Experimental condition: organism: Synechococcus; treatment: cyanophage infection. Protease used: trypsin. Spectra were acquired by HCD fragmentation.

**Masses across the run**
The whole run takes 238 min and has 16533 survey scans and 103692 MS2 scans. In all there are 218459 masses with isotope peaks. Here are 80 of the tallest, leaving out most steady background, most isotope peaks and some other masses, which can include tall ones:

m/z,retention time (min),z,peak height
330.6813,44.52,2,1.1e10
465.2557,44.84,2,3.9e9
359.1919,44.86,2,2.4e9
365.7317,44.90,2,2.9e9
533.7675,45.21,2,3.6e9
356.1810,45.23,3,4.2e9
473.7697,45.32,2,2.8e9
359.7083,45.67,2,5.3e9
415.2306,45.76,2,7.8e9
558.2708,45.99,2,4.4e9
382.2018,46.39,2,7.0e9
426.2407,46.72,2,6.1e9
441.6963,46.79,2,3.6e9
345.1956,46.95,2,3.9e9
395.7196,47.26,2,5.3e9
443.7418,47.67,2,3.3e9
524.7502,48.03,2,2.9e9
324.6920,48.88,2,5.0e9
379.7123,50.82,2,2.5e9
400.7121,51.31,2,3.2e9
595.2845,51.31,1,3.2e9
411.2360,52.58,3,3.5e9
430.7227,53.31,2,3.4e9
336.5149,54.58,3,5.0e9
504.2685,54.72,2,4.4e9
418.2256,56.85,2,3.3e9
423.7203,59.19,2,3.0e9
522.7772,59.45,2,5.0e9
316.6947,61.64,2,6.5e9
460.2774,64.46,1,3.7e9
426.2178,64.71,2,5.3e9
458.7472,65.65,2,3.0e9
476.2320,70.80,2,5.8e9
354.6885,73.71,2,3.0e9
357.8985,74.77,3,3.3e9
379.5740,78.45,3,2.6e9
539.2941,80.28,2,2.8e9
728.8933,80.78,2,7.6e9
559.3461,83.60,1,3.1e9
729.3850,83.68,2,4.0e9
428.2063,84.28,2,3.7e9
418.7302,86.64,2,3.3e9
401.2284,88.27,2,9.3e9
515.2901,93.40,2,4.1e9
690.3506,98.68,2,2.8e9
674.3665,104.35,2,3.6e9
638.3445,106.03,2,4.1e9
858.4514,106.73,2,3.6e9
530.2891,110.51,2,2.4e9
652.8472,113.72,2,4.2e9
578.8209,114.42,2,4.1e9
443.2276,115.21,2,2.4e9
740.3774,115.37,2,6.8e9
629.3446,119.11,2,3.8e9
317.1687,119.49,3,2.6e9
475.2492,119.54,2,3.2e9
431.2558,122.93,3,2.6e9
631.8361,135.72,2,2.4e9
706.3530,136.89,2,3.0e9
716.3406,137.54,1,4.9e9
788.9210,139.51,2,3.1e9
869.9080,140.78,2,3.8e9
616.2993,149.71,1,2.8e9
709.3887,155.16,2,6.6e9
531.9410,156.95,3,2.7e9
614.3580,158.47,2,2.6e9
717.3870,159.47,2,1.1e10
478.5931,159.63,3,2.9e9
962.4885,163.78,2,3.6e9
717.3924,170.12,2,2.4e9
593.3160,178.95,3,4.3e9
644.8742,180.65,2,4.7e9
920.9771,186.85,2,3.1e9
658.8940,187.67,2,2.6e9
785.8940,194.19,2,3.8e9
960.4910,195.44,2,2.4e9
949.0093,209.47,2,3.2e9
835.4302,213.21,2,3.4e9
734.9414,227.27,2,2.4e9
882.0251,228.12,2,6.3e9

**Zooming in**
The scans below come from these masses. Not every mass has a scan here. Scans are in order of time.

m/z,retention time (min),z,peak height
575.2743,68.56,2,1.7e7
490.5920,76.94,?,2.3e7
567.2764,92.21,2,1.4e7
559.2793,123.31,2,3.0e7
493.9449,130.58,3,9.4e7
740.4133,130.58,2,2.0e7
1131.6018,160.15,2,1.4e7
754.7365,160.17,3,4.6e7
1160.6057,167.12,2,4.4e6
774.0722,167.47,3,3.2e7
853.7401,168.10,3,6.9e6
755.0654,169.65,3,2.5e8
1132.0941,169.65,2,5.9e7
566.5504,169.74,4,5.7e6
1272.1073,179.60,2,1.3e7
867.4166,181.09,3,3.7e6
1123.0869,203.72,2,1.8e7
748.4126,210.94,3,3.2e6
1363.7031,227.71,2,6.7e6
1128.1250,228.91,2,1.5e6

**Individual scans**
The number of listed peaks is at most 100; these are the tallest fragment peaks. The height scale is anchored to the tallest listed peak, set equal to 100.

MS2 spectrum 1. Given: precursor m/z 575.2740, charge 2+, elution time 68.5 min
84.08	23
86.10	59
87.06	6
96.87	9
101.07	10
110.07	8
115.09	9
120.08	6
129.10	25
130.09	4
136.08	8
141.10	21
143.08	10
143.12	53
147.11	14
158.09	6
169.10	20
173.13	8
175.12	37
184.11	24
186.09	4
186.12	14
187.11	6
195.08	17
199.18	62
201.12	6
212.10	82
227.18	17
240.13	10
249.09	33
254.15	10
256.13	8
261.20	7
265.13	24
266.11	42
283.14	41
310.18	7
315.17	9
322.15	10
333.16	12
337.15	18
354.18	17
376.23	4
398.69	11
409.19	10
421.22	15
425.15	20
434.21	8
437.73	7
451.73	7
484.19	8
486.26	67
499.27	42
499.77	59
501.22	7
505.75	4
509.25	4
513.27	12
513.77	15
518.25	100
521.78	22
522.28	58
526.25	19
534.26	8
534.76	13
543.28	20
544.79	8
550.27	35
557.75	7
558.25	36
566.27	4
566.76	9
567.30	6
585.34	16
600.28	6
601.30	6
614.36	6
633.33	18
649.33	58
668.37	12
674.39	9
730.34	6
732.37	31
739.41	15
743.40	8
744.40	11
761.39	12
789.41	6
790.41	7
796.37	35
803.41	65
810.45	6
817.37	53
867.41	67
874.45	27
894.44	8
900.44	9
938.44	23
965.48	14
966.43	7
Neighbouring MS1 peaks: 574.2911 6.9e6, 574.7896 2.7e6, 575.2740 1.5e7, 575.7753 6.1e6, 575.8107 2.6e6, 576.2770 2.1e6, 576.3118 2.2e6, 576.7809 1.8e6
Candidate sequences:
1) NPAAM(+15.99)VEVM(+15.99)R (confidence 99%)
Explained peaks:
y1	175.12
y2	322.15
y3	421.22
y4	550.27
y5	649.33
y6	796.37
y6^2	398.69
y7	867.41
y7^2	434.21
y8	938.44
y9^2	518.25
b2	212.10
b3	283.14
b4	354.18
b5	501.22
b6	600.28
y1-NH3	158.09
y5-CH4SO	585.34
y6-CH4SO	732.37
y7-CH4SO	803.41
y8-CH4SO	874.45
y9-CH4SO^2	486.26
y9-H2O^2	509.25
b2-NH3	195.08
b3-H2O	265.13
b3-NH3	266.11
b4-NH3	337.15
b5-NH3	484.19
a1	87.06
a2	184.11
precursor-CH4SO^2	543.28
precursor-H2O^2	566.27
precursor-NH3^2	566.76
internal PAA	240.13

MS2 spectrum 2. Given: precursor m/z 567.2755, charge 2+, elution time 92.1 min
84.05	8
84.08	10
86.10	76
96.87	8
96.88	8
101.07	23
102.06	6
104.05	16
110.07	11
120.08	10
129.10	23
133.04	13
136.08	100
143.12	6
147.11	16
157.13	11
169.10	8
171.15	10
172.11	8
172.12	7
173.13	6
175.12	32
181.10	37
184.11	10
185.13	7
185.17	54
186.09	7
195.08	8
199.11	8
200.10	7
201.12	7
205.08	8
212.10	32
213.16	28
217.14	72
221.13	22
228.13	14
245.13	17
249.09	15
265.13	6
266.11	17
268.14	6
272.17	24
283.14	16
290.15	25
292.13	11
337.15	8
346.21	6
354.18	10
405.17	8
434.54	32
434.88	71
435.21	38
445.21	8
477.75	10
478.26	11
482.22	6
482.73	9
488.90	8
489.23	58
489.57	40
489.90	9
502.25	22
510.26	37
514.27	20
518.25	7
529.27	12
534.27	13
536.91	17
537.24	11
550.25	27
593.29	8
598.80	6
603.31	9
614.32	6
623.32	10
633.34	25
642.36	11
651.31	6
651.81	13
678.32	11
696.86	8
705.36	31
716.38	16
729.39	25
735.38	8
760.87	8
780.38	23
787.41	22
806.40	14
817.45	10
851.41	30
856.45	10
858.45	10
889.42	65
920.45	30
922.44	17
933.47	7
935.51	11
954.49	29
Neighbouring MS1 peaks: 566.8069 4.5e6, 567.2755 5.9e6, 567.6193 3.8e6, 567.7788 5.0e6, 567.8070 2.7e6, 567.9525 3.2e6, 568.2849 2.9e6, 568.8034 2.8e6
Relative to scan 1, the neutral mass is about 16.00 Da lighter. Shared peaks include that scan's b2, b3, b4 and y1. Shifted by that mass: that scan's y4 to 534.27, y5 to 633.34, y6 to 780.38, y7 to 851.41, y8 to 922.44.
Candidate sequences:
1) NPAAM(+15.99)VEVMR (confidence 99%)
Explained peaks:
y1	175.12
y4	534.27
y5	633.34
y6	780.38
y7	851.41
y8	922.44
y9^2	510.26
b2	212.10
b3	283.14
b4	354.18
y6-CH4SO	716.38
y7-CH4SO	787.41
y8-CH4SO	858.45
y9-CH4SO^2	478.26
b2-NH3	195.08
b3-H2O	265.13
b3-NH3	266.11
b4-NH3	337.15
a2	184.11
imm(E-H2O)	84.05
imm(E)	102.06
imm(M)	104.05

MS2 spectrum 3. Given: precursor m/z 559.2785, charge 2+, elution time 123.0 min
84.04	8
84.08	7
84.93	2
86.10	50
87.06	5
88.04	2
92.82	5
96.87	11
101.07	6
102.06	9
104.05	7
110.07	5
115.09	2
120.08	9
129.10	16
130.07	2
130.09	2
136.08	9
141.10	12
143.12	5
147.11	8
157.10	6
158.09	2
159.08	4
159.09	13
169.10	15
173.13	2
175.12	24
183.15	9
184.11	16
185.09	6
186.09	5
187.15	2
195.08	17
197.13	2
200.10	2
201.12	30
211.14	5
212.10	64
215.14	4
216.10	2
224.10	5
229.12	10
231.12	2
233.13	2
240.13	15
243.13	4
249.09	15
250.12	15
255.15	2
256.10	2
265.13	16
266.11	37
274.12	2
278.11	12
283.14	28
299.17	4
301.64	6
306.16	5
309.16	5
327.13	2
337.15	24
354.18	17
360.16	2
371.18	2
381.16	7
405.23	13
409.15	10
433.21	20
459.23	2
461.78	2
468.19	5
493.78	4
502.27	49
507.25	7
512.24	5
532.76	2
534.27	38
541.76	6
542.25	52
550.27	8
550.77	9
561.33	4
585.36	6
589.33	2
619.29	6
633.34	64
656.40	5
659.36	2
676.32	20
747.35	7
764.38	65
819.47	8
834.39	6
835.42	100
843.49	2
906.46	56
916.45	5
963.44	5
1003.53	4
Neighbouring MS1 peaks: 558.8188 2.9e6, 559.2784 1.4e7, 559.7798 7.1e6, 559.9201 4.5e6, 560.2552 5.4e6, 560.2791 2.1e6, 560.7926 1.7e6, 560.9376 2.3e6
Relative to scan 2, the neutral mass is about 15.99 Da lighter. Recurring here: that scan's b2, b3, b4, y1, y4 and y5. Shifted by that mass: scan 2's y6 to 764.38, y7 to 835.42, y8 to 906.46.
Candidate sequences:
1) NPAAMVEVMR (confidence 99%)
Explained peaks:
y1	175.12
y2	306.16
y3	405.23
y4	534.27
y5	633.34
y6	764.38
y7	835.42
y8	906.46
b2	212.10
b3	283.14
b4	354.18
y1-NH3	158.09
y6-NH3	747.35
b2-NH3	195.08
b3-H2O	265.13
b3-NH3	266.11
b4-NH3	337.15
b5-NH3	468.19
a1	87.06
a2	184.11
a3	255.15
precursor-H2O^2	550.27
internal PA-CO	141.10
internal PA	169.10
internal MV	231.12
internal PAA	240.13
internal AAM	274.12
internal MVE	360.16
internal PAAM	371.18
internal MVEV	459.23
imm(E-H2O)	84.04
imm(E)	102.06
imm(M)	104.05
precursor-H2O^2 iso1	550.77
Probable co-eluting peptide: DLGTEAQESAGWGSNR (3+), giving b2 229.12, y4 433.21, y5 619.29, y6 676.32, y8 834.39

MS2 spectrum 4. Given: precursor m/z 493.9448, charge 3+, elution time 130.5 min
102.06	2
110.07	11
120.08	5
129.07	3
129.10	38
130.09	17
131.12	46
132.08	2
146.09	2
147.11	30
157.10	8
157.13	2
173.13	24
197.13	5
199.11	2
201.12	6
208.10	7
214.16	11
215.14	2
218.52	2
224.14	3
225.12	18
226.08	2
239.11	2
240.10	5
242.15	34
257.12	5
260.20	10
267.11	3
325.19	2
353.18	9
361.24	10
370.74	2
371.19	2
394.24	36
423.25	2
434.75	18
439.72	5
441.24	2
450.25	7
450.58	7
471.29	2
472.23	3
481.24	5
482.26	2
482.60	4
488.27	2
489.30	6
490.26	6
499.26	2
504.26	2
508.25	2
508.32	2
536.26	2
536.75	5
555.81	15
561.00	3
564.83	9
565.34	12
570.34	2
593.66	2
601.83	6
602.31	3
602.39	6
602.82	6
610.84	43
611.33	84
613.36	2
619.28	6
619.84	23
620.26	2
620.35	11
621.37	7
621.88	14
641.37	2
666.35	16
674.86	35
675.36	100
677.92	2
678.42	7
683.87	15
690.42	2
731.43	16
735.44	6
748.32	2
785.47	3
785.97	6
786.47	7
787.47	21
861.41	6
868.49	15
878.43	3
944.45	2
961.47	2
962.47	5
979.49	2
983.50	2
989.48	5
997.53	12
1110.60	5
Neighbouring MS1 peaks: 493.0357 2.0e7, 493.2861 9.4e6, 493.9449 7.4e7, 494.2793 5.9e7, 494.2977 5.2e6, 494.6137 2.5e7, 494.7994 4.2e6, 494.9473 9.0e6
Candidate sequences:
1) LQQLEHELQTLK (confidence 99%)
Explained peaks:
y1	147.11
y2	260.20
y3	361.24
y4	489.30
y5	602.39
y6	731.43
y7	868.49
y7^2	434.75
y8	997.53
y8^2	499.26
y9	1110.60
y9^2	555.81
y10^2	619.84
y11^2	683.87
b2	242.15
b7	878.43
b7^2	439.72
y1-H2O	129.10
y1-NH3	130.09
y4-H2O	471.29
y8-H2O^2	490.26
y10-H2O^2	610.84
y10-NH3^2	611.33
y11-H2O^2	674.86
y11-NH3^2	675.36
b2-H2O	224.14
b2-NH3	225.12
b3-NH3	353.18
b7-NH3	861.41
a2	214.16
precursor-NH3^3	488.27
internal TL-H2O	197.13
internal TL	215.14
internal EH-CO	239.11
internal QQ	257.12
internal EH	267.11
internal QLE	371.19
internal QLEH	508.25
imm(E)	102.06
imm(H)	110.07

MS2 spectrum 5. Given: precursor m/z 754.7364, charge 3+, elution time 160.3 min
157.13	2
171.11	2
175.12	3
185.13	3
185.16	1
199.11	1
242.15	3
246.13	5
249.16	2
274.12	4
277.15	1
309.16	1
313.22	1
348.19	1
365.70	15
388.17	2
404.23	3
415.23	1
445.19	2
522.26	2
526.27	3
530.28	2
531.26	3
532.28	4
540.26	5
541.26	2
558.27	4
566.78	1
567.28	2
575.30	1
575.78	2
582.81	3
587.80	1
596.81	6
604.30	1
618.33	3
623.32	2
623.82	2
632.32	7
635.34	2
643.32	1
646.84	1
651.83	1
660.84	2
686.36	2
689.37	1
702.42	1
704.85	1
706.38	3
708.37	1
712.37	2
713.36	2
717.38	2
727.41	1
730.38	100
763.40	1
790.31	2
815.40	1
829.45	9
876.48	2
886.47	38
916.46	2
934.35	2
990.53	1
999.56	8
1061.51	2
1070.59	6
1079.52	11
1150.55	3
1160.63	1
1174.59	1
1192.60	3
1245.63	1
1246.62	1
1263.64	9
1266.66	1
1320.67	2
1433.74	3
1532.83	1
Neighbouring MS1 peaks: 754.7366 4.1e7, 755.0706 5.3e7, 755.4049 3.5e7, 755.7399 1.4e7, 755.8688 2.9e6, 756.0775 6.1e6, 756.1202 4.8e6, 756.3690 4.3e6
Candidate sequences:
1) C(+57.02)LNGLKETYIALGVPTQSAAR (confidence 99%)
Explained peaks:
y1	175.12
y4	404.23
y5	532.28
y7	730.38
y7^2	365.70
y8	829.45
y8^2	415.23
y9	886.47
y10	999.56
y11	1070.59
b2	274.12
b3	388.17
b4	445.19
b5	558.27
b6	686.36
b7	815.40
b8	916.46
b9	1079.52
b9^2	540.26
b10	1192.60
b10^2	596.81
b11	1263.64
b11^2	632.32
b13	1433.74
b13^2	717.38
b14	1532.83
y7-H2O	712.37
y7-NH3	713.36
b9-H2O	1061.51
b9-H2O^2	531.26
b10-H2O	1174.59
b10-H2O^2	587.80
b11-H2O	1245.63
b11-NH3	1246.62
b11-H2O^2	623.32
b11-NH3^2	623.82
b13-H2O^2	708.37
a2	246.13
a5	530.28
internal IA-CO	157.13
internal GL	171.11
internal IA	185.13
internal PT	199.11
internal ALG	242.15
internal YI-CO	249.16
internal YI	277.15
internal YIA	348.19
internal KETY	522.26

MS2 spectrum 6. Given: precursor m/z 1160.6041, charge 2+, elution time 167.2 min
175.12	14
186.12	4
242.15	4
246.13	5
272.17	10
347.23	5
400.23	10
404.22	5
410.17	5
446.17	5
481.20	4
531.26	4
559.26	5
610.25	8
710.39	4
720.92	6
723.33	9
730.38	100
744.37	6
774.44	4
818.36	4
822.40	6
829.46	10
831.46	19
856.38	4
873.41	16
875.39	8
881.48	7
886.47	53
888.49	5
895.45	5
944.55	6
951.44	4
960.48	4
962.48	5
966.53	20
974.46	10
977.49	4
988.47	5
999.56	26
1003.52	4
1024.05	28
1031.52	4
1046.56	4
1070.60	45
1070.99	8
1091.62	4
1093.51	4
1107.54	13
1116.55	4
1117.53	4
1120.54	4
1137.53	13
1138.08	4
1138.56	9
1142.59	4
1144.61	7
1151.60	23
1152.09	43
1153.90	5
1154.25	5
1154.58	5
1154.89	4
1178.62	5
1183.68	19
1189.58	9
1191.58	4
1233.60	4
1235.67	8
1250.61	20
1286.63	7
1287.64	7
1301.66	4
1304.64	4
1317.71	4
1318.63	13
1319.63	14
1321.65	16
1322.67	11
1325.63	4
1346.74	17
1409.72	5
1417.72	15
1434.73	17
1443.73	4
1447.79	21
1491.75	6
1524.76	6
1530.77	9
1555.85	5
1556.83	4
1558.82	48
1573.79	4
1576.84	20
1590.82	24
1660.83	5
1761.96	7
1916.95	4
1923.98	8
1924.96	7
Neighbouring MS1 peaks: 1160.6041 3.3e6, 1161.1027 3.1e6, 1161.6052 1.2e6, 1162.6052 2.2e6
Candidate sequences:
1) C(+57.02)LNGLK(+58.01)ETYIALGVPTQSAAR (confidence 40%)
Explained peaks:
y1	175.12
y4	404.22
y7	730.38
y8	829.46
y9	886.47
y10	999.56
y11	1070.60
y12	1183.68
y13	1346.74
y14	1447.79
y15	1576.84
y19^2	1024.05
b6	744.37
b7	873.41
b8	974.46
b9	1137.53
b10	1250.61
b11	1321.65
b12	1434.73
b13	1491.75
b14	1590.82
y15-H2O	1558.82
b7-NH3	856.38
b12-NH3	1417.72
b14-NH3	1573.79
a2	246.13
precursor-H2O^2	1151.60
precursor-NH3^2	1152.09
internal ALG	242.15

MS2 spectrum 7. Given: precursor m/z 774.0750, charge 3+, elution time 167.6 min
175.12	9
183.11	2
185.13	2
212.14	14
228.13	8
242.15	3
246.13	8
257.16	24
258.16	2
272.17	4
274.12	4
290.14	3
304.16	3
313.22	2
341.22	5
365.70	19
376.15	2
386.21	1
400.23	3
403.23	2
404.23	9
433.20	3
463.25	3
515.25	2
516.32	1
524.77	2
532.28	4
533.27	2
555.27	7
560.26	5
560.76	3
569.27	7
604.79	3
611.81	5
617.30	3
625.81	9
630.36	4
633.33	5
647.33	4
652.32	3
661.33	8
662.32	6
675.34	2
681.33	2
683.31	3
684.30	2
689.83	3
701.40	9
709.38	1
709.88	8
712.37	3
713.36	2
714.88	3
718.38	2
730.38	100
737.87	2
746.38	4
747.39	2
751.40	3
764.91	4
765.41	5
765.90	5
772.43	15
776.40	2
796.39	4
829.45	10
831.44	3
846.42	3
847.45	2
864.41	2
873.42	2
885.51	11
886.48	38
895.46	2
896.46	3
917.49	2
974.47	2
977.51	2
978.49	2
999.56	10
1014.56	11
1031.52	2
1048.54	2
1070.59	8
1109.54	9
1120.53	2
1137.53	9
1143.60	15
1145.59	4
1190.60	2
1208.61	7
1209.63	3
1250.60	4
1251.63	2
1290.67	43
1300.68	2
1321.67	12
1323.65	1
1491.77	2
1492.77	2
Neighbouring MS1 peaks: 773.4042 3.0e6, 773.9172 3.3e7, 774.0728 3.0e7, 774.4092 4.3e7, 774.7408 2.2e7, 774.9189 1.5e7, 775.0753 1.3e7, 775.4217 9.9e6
Compared with scan 5, the neutral mass is about 58.02 Da heavier. Recurring here: that scan's y4, y5, y7, y7^2, y8, y9, y10 and y11. Shifted by that mass, divided by the ion's charge: that scan's b7 to 873.42, b8 to 974.47, b9 to 1137.53, b9^2 to 569.27, b10 to 1250.60.
Candidate sequences:
1) C(+57.02)LNGLK(+58.01)ETYIALGVPTQSAAR (confidence 70%)
Explained peaks:
y1	175.12
y4	404.23
y5	532.28
y6	633.33
y7	730.38
y7^2	365.70
y8	829.45
y9	886.48
y10	999.56
y11	1070.59
b2	274.12
b7	873.42
b8	974.47
b9	1137.53
b9^2	569.27
b10	1250.60
b10^2	625.81
b11	1321.67
b11^2	661.33
b13	1491.77
b13^2	746.38
y4-H2O	386.21
y5-NH3	515.25
y7-H2O	712.37
y7-NH3	713.36
b9-H2O^2	560.26
b9-NH3^2	560.76
b10-NH3^2	617.30
b11-H2O^2	652.32
b13-NH3^2	737.87
a2	246.13
internal ALGV	341.22
b13 iso1	1492.77

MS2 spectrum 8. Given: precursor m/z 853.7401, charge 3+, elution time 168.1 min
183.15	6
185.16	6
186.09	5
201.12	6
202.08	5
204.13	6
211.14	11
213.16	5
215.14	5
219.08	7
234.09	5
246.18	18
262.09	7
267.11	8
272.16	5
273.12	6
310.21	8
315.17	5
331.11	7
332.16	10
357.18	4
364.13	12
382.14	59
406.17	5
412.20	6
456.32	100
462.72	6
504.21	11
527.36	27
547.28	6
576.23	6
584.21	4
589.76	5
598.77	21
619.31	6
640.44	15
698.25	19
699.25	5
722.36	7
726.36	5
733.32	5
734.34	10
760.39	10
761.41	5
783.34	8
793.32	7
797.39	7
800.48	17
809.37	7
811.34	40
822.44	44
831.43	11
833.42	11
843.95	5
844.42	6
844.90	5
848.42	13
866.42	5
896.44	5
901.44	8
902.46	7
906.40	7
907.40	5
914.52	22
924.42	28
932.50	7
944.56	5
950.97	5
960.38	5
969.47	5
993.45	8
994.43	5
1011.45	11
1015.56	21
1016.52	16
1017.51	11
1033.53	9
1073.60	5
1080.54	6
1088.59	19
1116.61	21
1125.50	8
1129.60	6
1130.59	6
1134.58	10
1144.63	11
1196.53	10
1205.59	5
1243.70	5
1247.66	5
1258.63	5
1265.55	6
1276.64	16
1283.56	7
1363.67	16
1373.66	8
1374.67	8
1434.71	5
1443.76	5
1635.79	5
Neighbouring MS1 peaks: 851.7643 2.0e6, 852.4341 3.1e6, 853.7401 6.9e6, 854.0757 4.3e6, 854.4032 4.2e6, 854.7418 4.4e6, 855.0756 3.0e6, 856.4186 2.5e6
Candidate sequences:
1) HEDW(+15.99)NILSNASC(+57.02)TTNC(+57.02)LAPIVK (confidence 90%)
Explained peaks:
y2	246.18
y4	456.32
y5	527.36
y6	640.44
y7	800.48
y8	914.52
y9	1015.56
y10	1116.61
y11	1276.64
y12	1363.67
y13	1434.71
y15	1635.79
b2	267.11
b3	382.14
b4	584.21
b5	698.25
b6	811.34
b6^2	406.17
b7	924.42
b7^2	462.72
b8	1011.45
b9	1125.50
b10	1196.53
b10^2	598.77
b11	1283.56
b16^2	960.38
y11-H2O	1258.63
y16-NH3^2	866.42
y19-H2O^2	1080.54
b3-H2O	364.13
b7-H2O	906.40
b7-NH3	907.40
b8-H2O	993.45
b8-NH3	994.43
b10-H2O^2	589.76
b11-H2O	1265.55
a6	783.34
internal PI-CO	183.15
internal IV-CO	185.16
internal NA	186.09
internal LS	201.12
internal SN	202.08
internal PI	211.14
internal IV	213.16
internal C(+57.02)T-CO	234.09
internal C(+57.02)T	262.09
internal SNA	273.12
internal PIV	310.21
internal LSN	315.17

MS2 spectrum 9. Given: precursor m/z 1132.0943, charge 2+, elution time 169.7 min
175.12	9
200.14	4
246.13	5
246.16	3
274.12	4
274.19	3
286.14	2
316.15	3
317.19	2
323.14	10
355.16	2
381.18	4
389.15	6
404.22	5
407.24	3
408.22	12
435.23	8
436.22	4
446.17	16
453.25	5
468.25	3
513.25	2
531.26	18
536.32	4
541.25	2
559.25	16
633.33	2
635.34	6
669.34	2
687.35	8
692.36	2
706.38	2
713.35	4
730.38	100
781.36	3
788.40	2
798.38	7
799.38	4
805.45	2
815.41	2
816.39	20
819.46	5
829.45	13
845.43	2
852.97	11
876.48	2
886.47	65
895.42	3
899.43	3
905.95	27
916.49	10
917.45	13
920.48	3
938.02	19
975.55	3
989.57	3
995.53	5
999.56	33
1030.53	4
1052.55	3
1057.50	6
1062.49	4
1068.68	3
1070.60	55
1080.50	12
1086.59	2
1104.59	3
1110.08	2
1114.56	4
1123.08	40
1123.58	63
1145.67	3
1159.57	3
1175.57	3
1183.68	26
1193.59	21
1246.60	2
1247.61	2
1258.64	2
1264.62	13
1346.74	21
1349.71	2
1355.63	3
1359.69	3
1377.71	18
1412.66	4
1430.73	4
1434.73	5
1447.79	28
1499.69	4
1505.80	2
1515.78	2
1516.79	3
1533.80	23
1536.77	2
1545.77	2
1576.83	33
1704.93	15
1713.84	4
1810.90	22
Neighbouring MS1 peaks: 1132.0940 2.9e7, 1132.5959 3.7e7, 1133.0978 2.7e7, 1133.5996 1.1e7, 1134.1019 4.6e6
Compared with scan 5, the neutral mass is about 0.99 Da heavier. Shared peaks include scan 5's b2, y1, y4, y7, y8, y9, y10 and y11. Moved by the same mass: scan 5's b3 to 389.15, b4 to 446.17, b5 to 559.25, b6 to 687.35, b7 to 816.39.
Candidate sequences:
1) C(+57.02)LN(+0.98)GLKETYIALGVPTQSAAR (confidence 99%)
Explained peaks:
y1	175.12
y2	246.16
y3	317.19
y4	404.22
y6	633.33
y7	730.38
y8	829.45
y9	886.47
y10	999.56
y11	1070.60
y12	1183.68
y13	1346.74
y14	1447.79
y15	1576.83
y16	1704.93
y16^2	852.97
y18^2	938.02
y19^2	995.53
b2	274.12
b3	389.15
b4	446.17
b5	559.25
b6	687.35
b7	816.39
b8	917.45
b9	1080.50
b10	1193.59
b11	1264.62
b12	1377.71
b13	1434.73
b14	1533.80
y7-NH3	713.35
b5-H2O	541.25
b6-H2O	669.34
b7-H2O	798.38
b8-H2O	899.43
b9-H2O	1062.49
b10-H2O	1175.57
b12-H2O	1359.69
b14-H2O	1515.78
a2	246.13
a5	531.26
a7	788.40
a12	1349.71
a14	1505.80
precursor-H2O^2	1123.08
precursor-NH3^2	1123.58
internal LN(+0.98)G	286.14
b14-H2O iso1	1516.79

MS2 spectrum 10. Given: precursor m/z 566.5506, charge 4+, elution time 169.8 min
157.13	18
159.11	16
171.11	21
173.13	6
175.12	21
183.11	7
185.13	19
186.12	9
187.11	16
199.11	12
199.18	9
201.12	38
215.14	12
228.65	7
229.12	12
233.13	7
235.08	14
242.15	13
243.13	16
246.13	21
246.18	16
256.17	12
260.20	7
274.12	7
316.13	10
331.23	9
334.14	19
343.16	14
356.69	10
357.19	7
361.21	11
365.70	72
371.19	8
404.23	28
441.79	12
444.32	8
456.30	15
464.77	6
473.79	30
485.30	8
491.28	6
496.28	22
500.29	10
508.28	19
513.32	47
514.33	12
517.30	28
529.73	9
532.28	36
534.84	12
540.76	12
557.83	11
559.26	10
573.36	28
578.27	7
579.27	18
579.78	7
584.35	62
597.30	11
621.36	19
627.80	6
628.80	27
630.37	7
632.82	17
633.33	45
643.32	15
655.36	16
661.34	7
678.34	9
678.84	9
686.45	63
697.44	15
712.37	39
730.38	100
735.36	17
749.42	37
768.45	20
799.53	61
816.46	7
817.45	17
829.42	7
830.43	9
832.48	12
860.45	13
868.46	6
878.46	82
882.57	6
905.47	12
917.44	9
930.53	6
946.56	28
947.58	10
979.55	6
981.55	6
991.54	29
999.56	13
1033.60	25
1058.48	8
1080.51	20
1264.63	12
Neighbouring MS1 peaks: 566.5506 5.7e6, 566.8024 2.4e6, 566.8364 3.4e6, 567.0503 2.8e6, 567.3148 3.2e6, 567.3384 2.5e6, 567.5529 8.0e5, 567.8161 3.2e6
The same neutral mass as scan 9, at another charge and at about the same time. The peaks in common include scan 9's b8, b9, b11, y1, y4, y6, y7 and y10.
Candidate sequences:
1) C(+57.02)LN(+0.98)GLKETYIALGVPTQSAAR (confidence 95%)
Explained peaks:
y1	175.12
y4	404.23
y5	532.28
y6	633.33
y7	730.38
y7^2	365.70
y10	999.56
y10^2	500.29
b2	274.12
b5	559.26
b8	917.44
b9	1080.51
b9^2	540.76
b10^2	597.30
b11	1264.63
b11^2	632.82
y7-H2O	712.37
y7-H2O^2	356.69
y7-NH3^2	357.19
y9-H2O	868.46
y10-H2O	981.55
y10-H2O^2	491.28
a2	246.13
internal ALG	242.15

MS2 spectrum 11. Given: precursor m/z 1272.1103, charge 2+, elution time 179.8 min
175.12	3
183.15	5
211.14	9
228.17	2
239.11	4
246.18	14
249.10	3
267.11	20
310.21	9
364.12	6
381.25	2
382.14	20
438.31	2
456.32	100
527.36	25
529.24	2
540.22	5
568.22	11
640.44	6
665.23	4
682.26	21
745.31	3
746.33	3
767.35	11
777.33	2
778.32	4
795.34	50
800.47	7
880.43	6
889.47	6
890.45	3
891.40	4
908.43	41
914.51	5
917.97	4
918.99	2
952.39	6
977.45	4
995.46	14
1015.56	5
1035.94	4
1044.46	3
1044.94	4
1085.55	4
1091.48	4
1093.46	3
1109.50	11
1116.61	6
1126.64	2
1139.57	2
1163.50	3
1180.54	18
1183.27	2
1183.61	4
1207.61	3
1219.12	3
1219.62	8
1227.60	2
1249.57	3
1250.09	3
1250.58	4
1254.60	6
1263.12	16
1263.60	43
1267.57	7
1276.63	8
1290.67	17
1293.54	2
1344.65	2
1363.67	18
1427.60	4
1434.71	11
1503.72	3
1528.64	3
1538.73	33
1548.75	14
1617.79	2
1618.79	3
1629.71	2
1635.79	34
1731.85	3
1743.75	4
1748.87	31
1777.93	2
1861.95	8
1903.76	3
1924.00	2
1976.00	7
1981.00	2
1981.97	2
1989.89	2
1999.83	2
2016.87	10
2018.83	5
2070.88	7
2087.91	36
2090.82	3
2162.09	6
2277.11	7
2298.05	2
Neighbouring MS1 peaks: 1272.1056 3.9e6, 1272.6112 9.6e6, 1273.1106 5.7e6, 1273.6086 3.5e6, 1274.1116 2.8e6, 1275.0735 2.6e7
Relative to scan 8, the neutral mass is about 15.99 Da lighter. The peaks in common include that scan's y7, y8, y9, y10, y11, y12, y13 and y15. Moved by the same mass: that scan's b4 to 568.22, b5 to 682.26, b6 to 795.34, b7 to 908.43, b8 to 995.46.
Candidate sequences:
1) HEDWNILSNASC(+57.02)TTNC(+57.02)LAPIVK (confidence 99%)
Explained peaks:
y2	246.18
y4	456.32
y5	527.36
y6	640.44
y7	800.47
y8	914.51
y9	1015.56
y10	1116.61
y11	1276.63
y12	1363.67
y13	1434.71
y14	1548.75
y15	1635.79
y16	1748.87
y17	1861.95
y18	1976.00
y19	2162.09
y20	2277.11
b2	267.11
b3	382.14
b4	568.22
b5	682.26
b6	795.34
b7	908.43
b8	995.46
b9	1109.50
b10	1180.54
b11	1267.57
b12	1427.60
b13	1528.64
b14	1629.71
b15	1743.75
b16	1903.76
b16^2	952.39
b17	2016.87
b18	2087.91
b18^2	1044.46
b20	2298.05
y2-H2O	228.17
y4-H2O	438.31
y15-H2O	1617.79
y16-NH3	1731.85
b2-H2O	249.10
b3-H2O	364.12
b5-NH3	665.23
b6-H2O	777.33
b6-NH3	778.32
b7-NH3	891.40
b8-H2O	977.45
b9-H2O	1091.48
b10-NH3	1163.50
b11-H2O	1249.57
b17-NH3	1999.83
b18-NH3	2070.88
b18-NH3^2	1035.94
a2	239.11
a4	540.22
a6	767.35
a7	880.43
precursor-NH3^2	1263.60
internal PI-CO	183.15
internal PI	211.14
internal PIV	310.21
internal APIV	381.25
internal DWNI	529.24
b11-H2O iso1	1250.58
y15-H2O iso1	1618.79

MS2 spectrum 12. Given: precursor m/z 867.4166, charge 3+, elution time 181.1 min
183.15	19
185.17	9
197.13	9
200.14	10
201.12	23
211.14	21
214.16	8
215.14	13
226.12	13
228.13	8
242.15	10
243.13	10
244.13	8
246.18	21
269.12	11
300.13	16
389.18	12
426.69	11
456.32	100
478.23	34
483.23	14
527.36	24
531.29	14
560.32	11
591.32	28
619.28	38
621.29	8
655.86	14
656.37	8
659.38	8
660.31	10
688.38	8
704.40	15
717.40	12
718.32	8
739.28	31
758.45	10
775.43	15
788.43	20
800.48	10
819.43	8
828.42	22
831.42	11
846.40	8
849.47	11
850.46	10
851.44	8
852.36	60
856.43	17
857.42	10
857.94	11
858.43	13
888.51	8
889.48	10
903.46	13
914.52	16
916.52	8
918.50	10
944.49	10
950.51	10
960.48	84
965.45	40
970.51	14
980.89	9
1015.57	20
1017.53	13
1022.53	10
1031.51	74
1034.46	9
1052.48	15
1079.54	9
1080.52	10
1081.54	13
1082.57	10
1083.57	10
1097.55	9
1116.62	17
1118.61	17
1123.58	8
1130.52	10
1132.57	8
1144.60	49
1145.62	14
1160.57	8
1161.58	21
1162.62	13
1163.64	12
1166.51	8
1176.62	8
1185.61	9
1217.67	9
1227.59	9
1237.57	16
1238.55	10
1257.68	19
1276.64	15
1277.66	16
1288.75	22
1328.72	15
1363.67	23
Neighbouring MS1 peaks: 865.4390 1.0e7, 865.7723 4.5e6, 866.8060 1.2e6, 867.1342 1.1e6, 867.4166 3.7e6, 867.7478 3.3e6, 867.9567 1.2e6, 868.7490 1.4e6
Candidate sequences:
1) H(+57.02)EDWNILSNASC(+57.02)TTNC(+57.02)LAPIVK (confidence 40%)
2) (+57.02)-HEDWNILSNASC(+57.02)TTNC(+57.02)LAPIVK (confidence 15%)
3) HE(+57.02)DWNILSNASC(+57.02)TTNC(+57.02)LAPIVK (confidence 10%)
4) HED(+57.02)WNILSNASC(+57.02)TTNC(+57.02)LAPIVK (confidence 5%)
These differ only in where the modification sits.
Explained peaks (best match):
y2	246.18
y4	456.32
y5	527.36
y8	914.52
y9	1015.57
y10	1116.62
y11	1276.64
y12	1363.67
y19^2	1081.54
b5	739.28
b6	852.36
b6^2	426.69
b7	965.45
b7^2	483.23
b8	1052.48
b9	1166.51
b10	1237.57
b10^2	619.28
b16^2	980.89
b8-H2O	1034.46

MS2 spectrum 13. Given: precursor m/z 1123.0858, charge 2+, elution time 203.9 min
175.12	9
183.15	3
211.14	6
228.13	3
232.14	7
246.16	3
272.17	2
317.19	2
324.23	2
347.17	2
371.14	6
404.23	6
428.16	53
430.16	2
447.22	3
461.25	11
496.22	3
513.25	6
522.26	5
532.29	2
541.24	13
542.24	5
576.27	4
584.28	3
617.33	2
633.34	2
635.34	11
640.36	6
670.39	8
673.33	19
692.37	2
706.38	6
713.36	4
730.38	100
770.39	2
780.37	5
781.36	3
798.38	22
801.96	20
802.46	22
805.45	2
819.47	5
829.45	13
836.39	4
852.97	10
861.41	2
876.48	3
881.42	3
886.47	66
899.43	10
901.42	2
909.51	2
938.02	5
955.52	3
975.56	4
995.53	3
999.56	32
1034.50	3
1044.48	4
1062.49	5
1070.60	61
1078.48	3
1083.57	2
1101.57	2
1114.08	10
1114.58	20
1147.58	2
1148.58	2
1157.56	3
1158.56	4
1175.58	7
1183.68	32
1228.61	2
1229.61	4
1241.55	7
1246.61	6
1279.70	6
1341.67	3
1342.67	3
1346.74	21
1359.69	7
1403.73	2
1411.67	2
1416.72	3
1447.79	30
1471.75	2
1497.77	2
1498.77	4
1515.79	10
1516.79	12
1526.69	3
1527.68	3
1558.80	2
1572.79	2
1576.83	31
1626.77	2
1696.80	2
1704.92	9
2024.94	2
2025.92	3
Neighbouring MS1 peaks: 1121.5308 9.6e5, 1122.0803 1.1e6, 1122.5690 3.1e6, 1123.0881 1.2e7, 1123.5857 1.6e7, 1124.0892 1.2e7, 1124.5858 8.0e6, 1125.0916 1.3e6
Against scan 5, the neutral mass is about 17.03 Da lighter. Shared peaks include scan 5's y1, y4, y5, y7, y8, y9, y10 and y11. Moved by the same mass: that scan's b3 to 371.14, b4 to 428.16, b5 to 541.24, b7 to 798.38, b8 to 899.43.
Candidate sequences:
1) C(+39.99)LNGLKETYIALGVPTQSAAR (confidence 70%)
Explained peaks:
y1	175.12
y2	246.16
y3	317.19
y4	404.23
y5	532.29
y7	730.38
y8	829.45
y9	886.47
y10	999.56
y11	1070.60
y12	1183.68
y13	1346.74
y14	1447.79
y15	1576.83
y16	1704.92
y16^2	852.97
y17^2	909.51
y18^2	938.02
b3	371.14
b4	428.16
b5	541.24
b7	798.38
b8	899.43
b9	1062.49
b10	1175.58
b11	1246.61
b12	1359.69
b13	1416.72
b14	1515.79
y7-NH3	713.36
b7-H2O	780.37
b7-NH3	781.36
b8-H2O	881.42
b9-H2O	1044.48
b10-H2O	1157.56
b10-NH3	1158.56
b11-H2O	1228.61
b12-NH3	1342.67
b14-H2O	1497.77
b14-NH3	1498.77
a5	513.25
a7	770.39
a9	1034.50
a10	1147.58
precursor-H2O^2	1114.08
precursor-NH3^2	1114.58
internal LN	228.13
internal KETY	522.26
a10 iso1	1148.58
b11-H2O iso1	1229.61
b14 iso1	1516.79

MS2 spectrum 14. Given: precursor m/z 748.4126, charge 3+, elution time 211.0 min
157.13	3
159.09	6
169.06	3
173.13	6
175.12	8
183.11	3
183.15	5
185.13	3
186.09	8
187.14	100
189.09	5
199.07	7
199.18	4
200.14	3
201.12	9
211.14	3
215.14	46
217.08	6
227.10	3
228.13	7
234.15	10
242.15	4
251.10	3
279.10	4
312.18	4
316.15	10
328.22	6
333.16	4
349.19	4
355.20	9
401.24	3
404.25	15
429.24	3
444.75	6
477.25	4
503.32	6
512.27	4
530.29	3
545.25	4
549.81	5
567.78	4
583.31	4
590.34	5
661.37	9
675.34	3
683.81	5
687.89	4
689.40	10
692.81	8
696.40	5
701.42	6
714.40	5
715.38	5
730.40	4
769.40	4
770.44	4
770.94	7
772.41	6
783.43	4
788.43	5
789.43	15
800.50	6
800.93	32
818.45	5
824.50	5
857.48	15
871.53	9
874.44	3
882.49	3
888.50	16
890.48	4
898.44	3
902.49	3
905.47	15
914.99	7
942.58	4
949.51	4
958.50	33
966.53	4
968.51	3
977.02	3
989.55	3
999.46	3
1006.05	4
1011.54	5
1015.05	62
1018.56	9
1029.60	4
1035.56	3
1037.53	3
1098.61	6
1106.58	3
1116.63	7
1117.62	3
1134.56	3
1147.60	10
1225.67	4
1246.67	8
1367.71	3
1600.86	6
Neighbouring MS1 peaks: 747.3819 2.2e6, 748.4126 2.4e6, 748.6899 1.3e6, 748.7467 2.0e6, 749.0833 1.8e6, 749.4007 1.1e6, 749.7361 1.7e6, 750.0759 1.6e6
Candidate sequences:
1) TIISDLPEKVELSEWVGLSK (confidence 99%)
Explained peaks:
y2	234.15
y4	404.25
y5	503.32
y6	689.40
y7	818.45
y8	905.47
y9	1018.56
y10	1147.60
y11	1246.67
y12^2	687.89
y14	1600.86
y14^2	800.93
y15^2	857.48
y16^2	914.99
y17^2	958.50
y18^2	1015.05
b2	215.14
b3	328.22
b11	1225.67
y17-H2O^2	949.51
y18-H2O^2	1006.05
b5-H2O	512.27
b12-NH3^2	661.37
b14-NH3^2	769.40
a2	187.14
internal IS-CO	173.13
internal IS-H2O	183.11
internal LP-CO	183.15
internal IS	201.12
internal LP	211.14
internal PE	227.10
internal ISD	316.15
internal PEK	355.20
internal IISD	429.24
internal PEKVE	583.31
imm(W)	159.09
Probable co-eluting peptide: SETNLGTGAVSISSAAVELAQLK (3+), giving b2 217.08, y6 701.42, y8 871.53, y10 1029.60, y11 1116.63

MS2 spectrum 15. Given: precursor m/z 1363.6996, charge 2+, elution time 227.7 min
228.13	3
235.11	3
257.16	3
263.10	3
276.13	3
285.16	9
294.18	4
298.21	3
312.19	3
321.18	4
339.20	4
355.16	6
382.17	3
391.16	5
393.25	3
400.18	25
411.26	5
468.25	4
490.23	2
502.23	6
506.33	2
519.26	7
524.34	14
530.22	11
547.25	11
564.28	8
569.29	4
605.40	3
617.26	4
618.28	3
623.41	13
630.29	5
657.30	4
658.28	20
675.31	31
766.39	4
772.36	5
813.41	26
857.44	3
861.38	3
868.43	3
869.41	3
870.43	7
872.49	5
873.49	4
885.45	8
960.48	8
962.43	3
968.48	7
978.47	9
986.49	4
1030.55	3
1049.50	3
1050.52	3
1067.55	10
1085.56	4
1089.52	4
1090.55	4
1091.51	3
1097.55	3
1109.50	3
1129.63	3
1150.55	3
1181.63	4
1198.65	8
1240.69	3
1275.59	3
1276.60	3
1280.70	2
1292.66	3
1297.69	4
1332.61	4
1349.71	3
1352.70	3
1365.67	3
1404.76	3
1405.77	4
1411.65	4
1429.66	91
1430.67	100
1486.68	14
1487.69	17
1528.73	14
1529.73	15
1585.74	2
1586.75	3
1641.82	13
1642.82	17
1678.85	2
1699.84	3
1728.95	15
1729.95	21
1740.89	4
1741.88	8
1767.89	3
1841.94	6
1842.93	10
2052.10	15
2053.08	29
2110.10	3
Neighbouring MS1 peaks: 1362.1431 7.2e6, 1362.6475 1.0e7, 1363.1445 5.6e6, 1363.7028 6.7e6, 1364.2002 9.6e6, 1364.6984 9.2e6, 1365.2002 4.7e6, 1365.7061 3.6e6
Candidate sequences:
1) (+57.02)-GGIDFQPITVLVPGGEEFPFTFSSK (confidence 60%)
Explained peaks:
y3	321.18
y4	468.25
y5	569.29
y7	813.41
y8	960.48
y9	1089.52
y11	1275.59
y12	1332.61
y13	1429.66
y14	1528.73
y15	1641.82
y16	1740.89
y17	1841.94
b3	285.16
b4	400.18
b5	547.25
b6	675.31
b7	772.36
b8	885.45
b9	986.49
b10	1085.56
b11	1198.65
y13-H2O	1411.65
b4-H2O	382.17
b6-H2O	657.30
b6-NH3	658.28
b8-NH3	868.43
b9-H2O	968.48
b10-H2O	1067.55
b11-NH3	1181.63
b12-NH3	1280.70
a3	257.16
a5	519.26
internal FS	235.11
internal DF	263.10
internal FQ	276.13
internal PIT-H2O	294.18
internal PIT	312.19
internal QPI	339.20
internal DFQ	391.16
internal PITV	411.26
internal PITVL	524.34
internal PGGEEF	617.26
internal PITVLV	623.41
y11 iso1	1276.60
y13 iso1	1430.67
y14 iso1	1529.73
y15 iso1	1642.82
y16 iso1	1741.88
y17 iso1	1842.93

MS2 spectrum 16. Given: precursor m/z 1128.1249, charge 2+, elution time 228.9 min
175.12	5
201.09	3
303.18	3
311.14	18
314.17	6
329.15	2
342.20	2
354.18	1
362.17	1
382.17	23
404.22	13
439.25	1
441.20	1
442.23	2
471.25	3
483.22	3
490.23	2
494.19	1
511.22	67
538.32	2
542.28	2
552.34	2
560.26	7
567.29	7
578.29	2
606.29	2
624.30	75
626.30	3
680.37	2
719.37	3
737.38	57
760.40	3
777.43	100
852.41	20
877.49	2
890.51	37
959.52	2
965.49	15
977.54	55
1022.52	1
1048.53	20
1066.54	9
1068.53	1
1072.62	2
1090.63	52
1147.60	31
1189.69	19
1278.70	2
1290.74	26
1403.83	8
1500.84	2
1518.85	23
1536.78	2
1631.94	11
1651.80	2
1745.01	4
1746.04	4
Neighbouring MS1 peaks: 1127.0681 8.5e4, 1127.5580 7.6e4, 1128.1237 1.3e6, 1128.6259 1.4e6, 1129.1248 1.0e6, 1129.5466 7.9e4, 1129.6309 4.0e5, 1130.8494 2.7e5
Candidate sequences:
1) (-17.03)-QAQAELIDLTVLSLPLYTQR (confidence 99%)
Explained peaks:
y1	175.12
y2	303.18
y3	404.22
y4	567.29
y5	680.37
y6	777.43
y7	890.51
y8	977.54
y9	1090.63
y10	1189.69
y11	1290.74
y12	1403.83
y13	1518.85
y14	1631.94
y15	1745.01
b3	311.14
b4	382.17
b5	511.22
b6	624.30
b7	737.38
b8	852.41
b9	965.49
b10	1066.54
b12	1278.70
y6-NH3	760.40
y8-H2O	959.52
y13-H2O	1500.84
b5-NH3	494.19
b6-H2O	606.29
b7-H2O	719.37
b10-H2O	1048.53
b11-H2O	1147.60
a4	354.18
a5	483.22
internal AE	201.09
internal AEL	314.17
internal QAE	329.15
internal LID	342.20
internal QAEL	442.23
internal ELID	471.25

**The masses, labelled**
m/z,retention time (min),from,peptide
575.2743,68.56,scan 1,NPAAM(+15.99)VEVM(+15.99)R
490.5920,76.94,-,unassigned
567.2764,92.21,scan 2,NPAAM(+15.99)VEVMR
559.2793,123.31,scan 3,NPAAMVEVMR
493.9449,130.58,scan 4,LQQLEHELQTLK
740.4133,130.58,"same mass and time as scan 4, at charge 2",LQQLEHELQTLK
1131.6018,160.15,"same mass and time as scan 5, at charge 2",C(+57.02)LNGLKETYIALGVPTQSAAR
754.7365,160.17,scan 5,C(+57.02)LNGLKETYIALGVPTQSAAR
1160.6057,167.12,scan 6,C(+57.02)LNGLK(+58.01)ETYIALGVPTQSAAR (only a guess)
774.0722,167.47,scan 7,C(+57.02)LNGLK(+58.01)ETYIALGVPTQSAAR (uncertain)
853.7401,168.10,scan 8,HEDW(+15.99)NILSNASC(+57.02)TTNC(+57.02)LAPIVK
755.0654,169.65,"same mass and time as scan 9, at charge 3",C(+57.02)LN(+0.98)GLKETYIALGVPTQSAAR
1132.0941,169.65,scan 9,C(+57.02)LN(+0.98)GLKETYIALGVPTQSAAR
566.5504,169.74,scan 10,C(+57.02)LN(+0.98)GLKETYIALGVPTQSAAR
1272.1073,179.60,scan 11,HEDWNILSNASC(+57.02)TTNC(+57.02)LAPIVK
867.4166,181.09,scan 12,H(+57.02)EDWNILSNASC(+57.02)TTNC(+57.02)LAPIVK (only a guess)
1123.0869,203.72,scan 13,C(+39.99)LNGLKETYIALGVPTQSAAR (uncertain)
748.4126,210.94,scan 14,TIISDLPEKVELSEWVGLSK
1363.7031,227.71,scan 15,(+57.02)-GGIDFQPITVLVPGGEEFPFTFSSK (uncertain)
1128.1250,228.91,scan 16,(-17.03)-QAQAELIDLTVLSLPLYTQR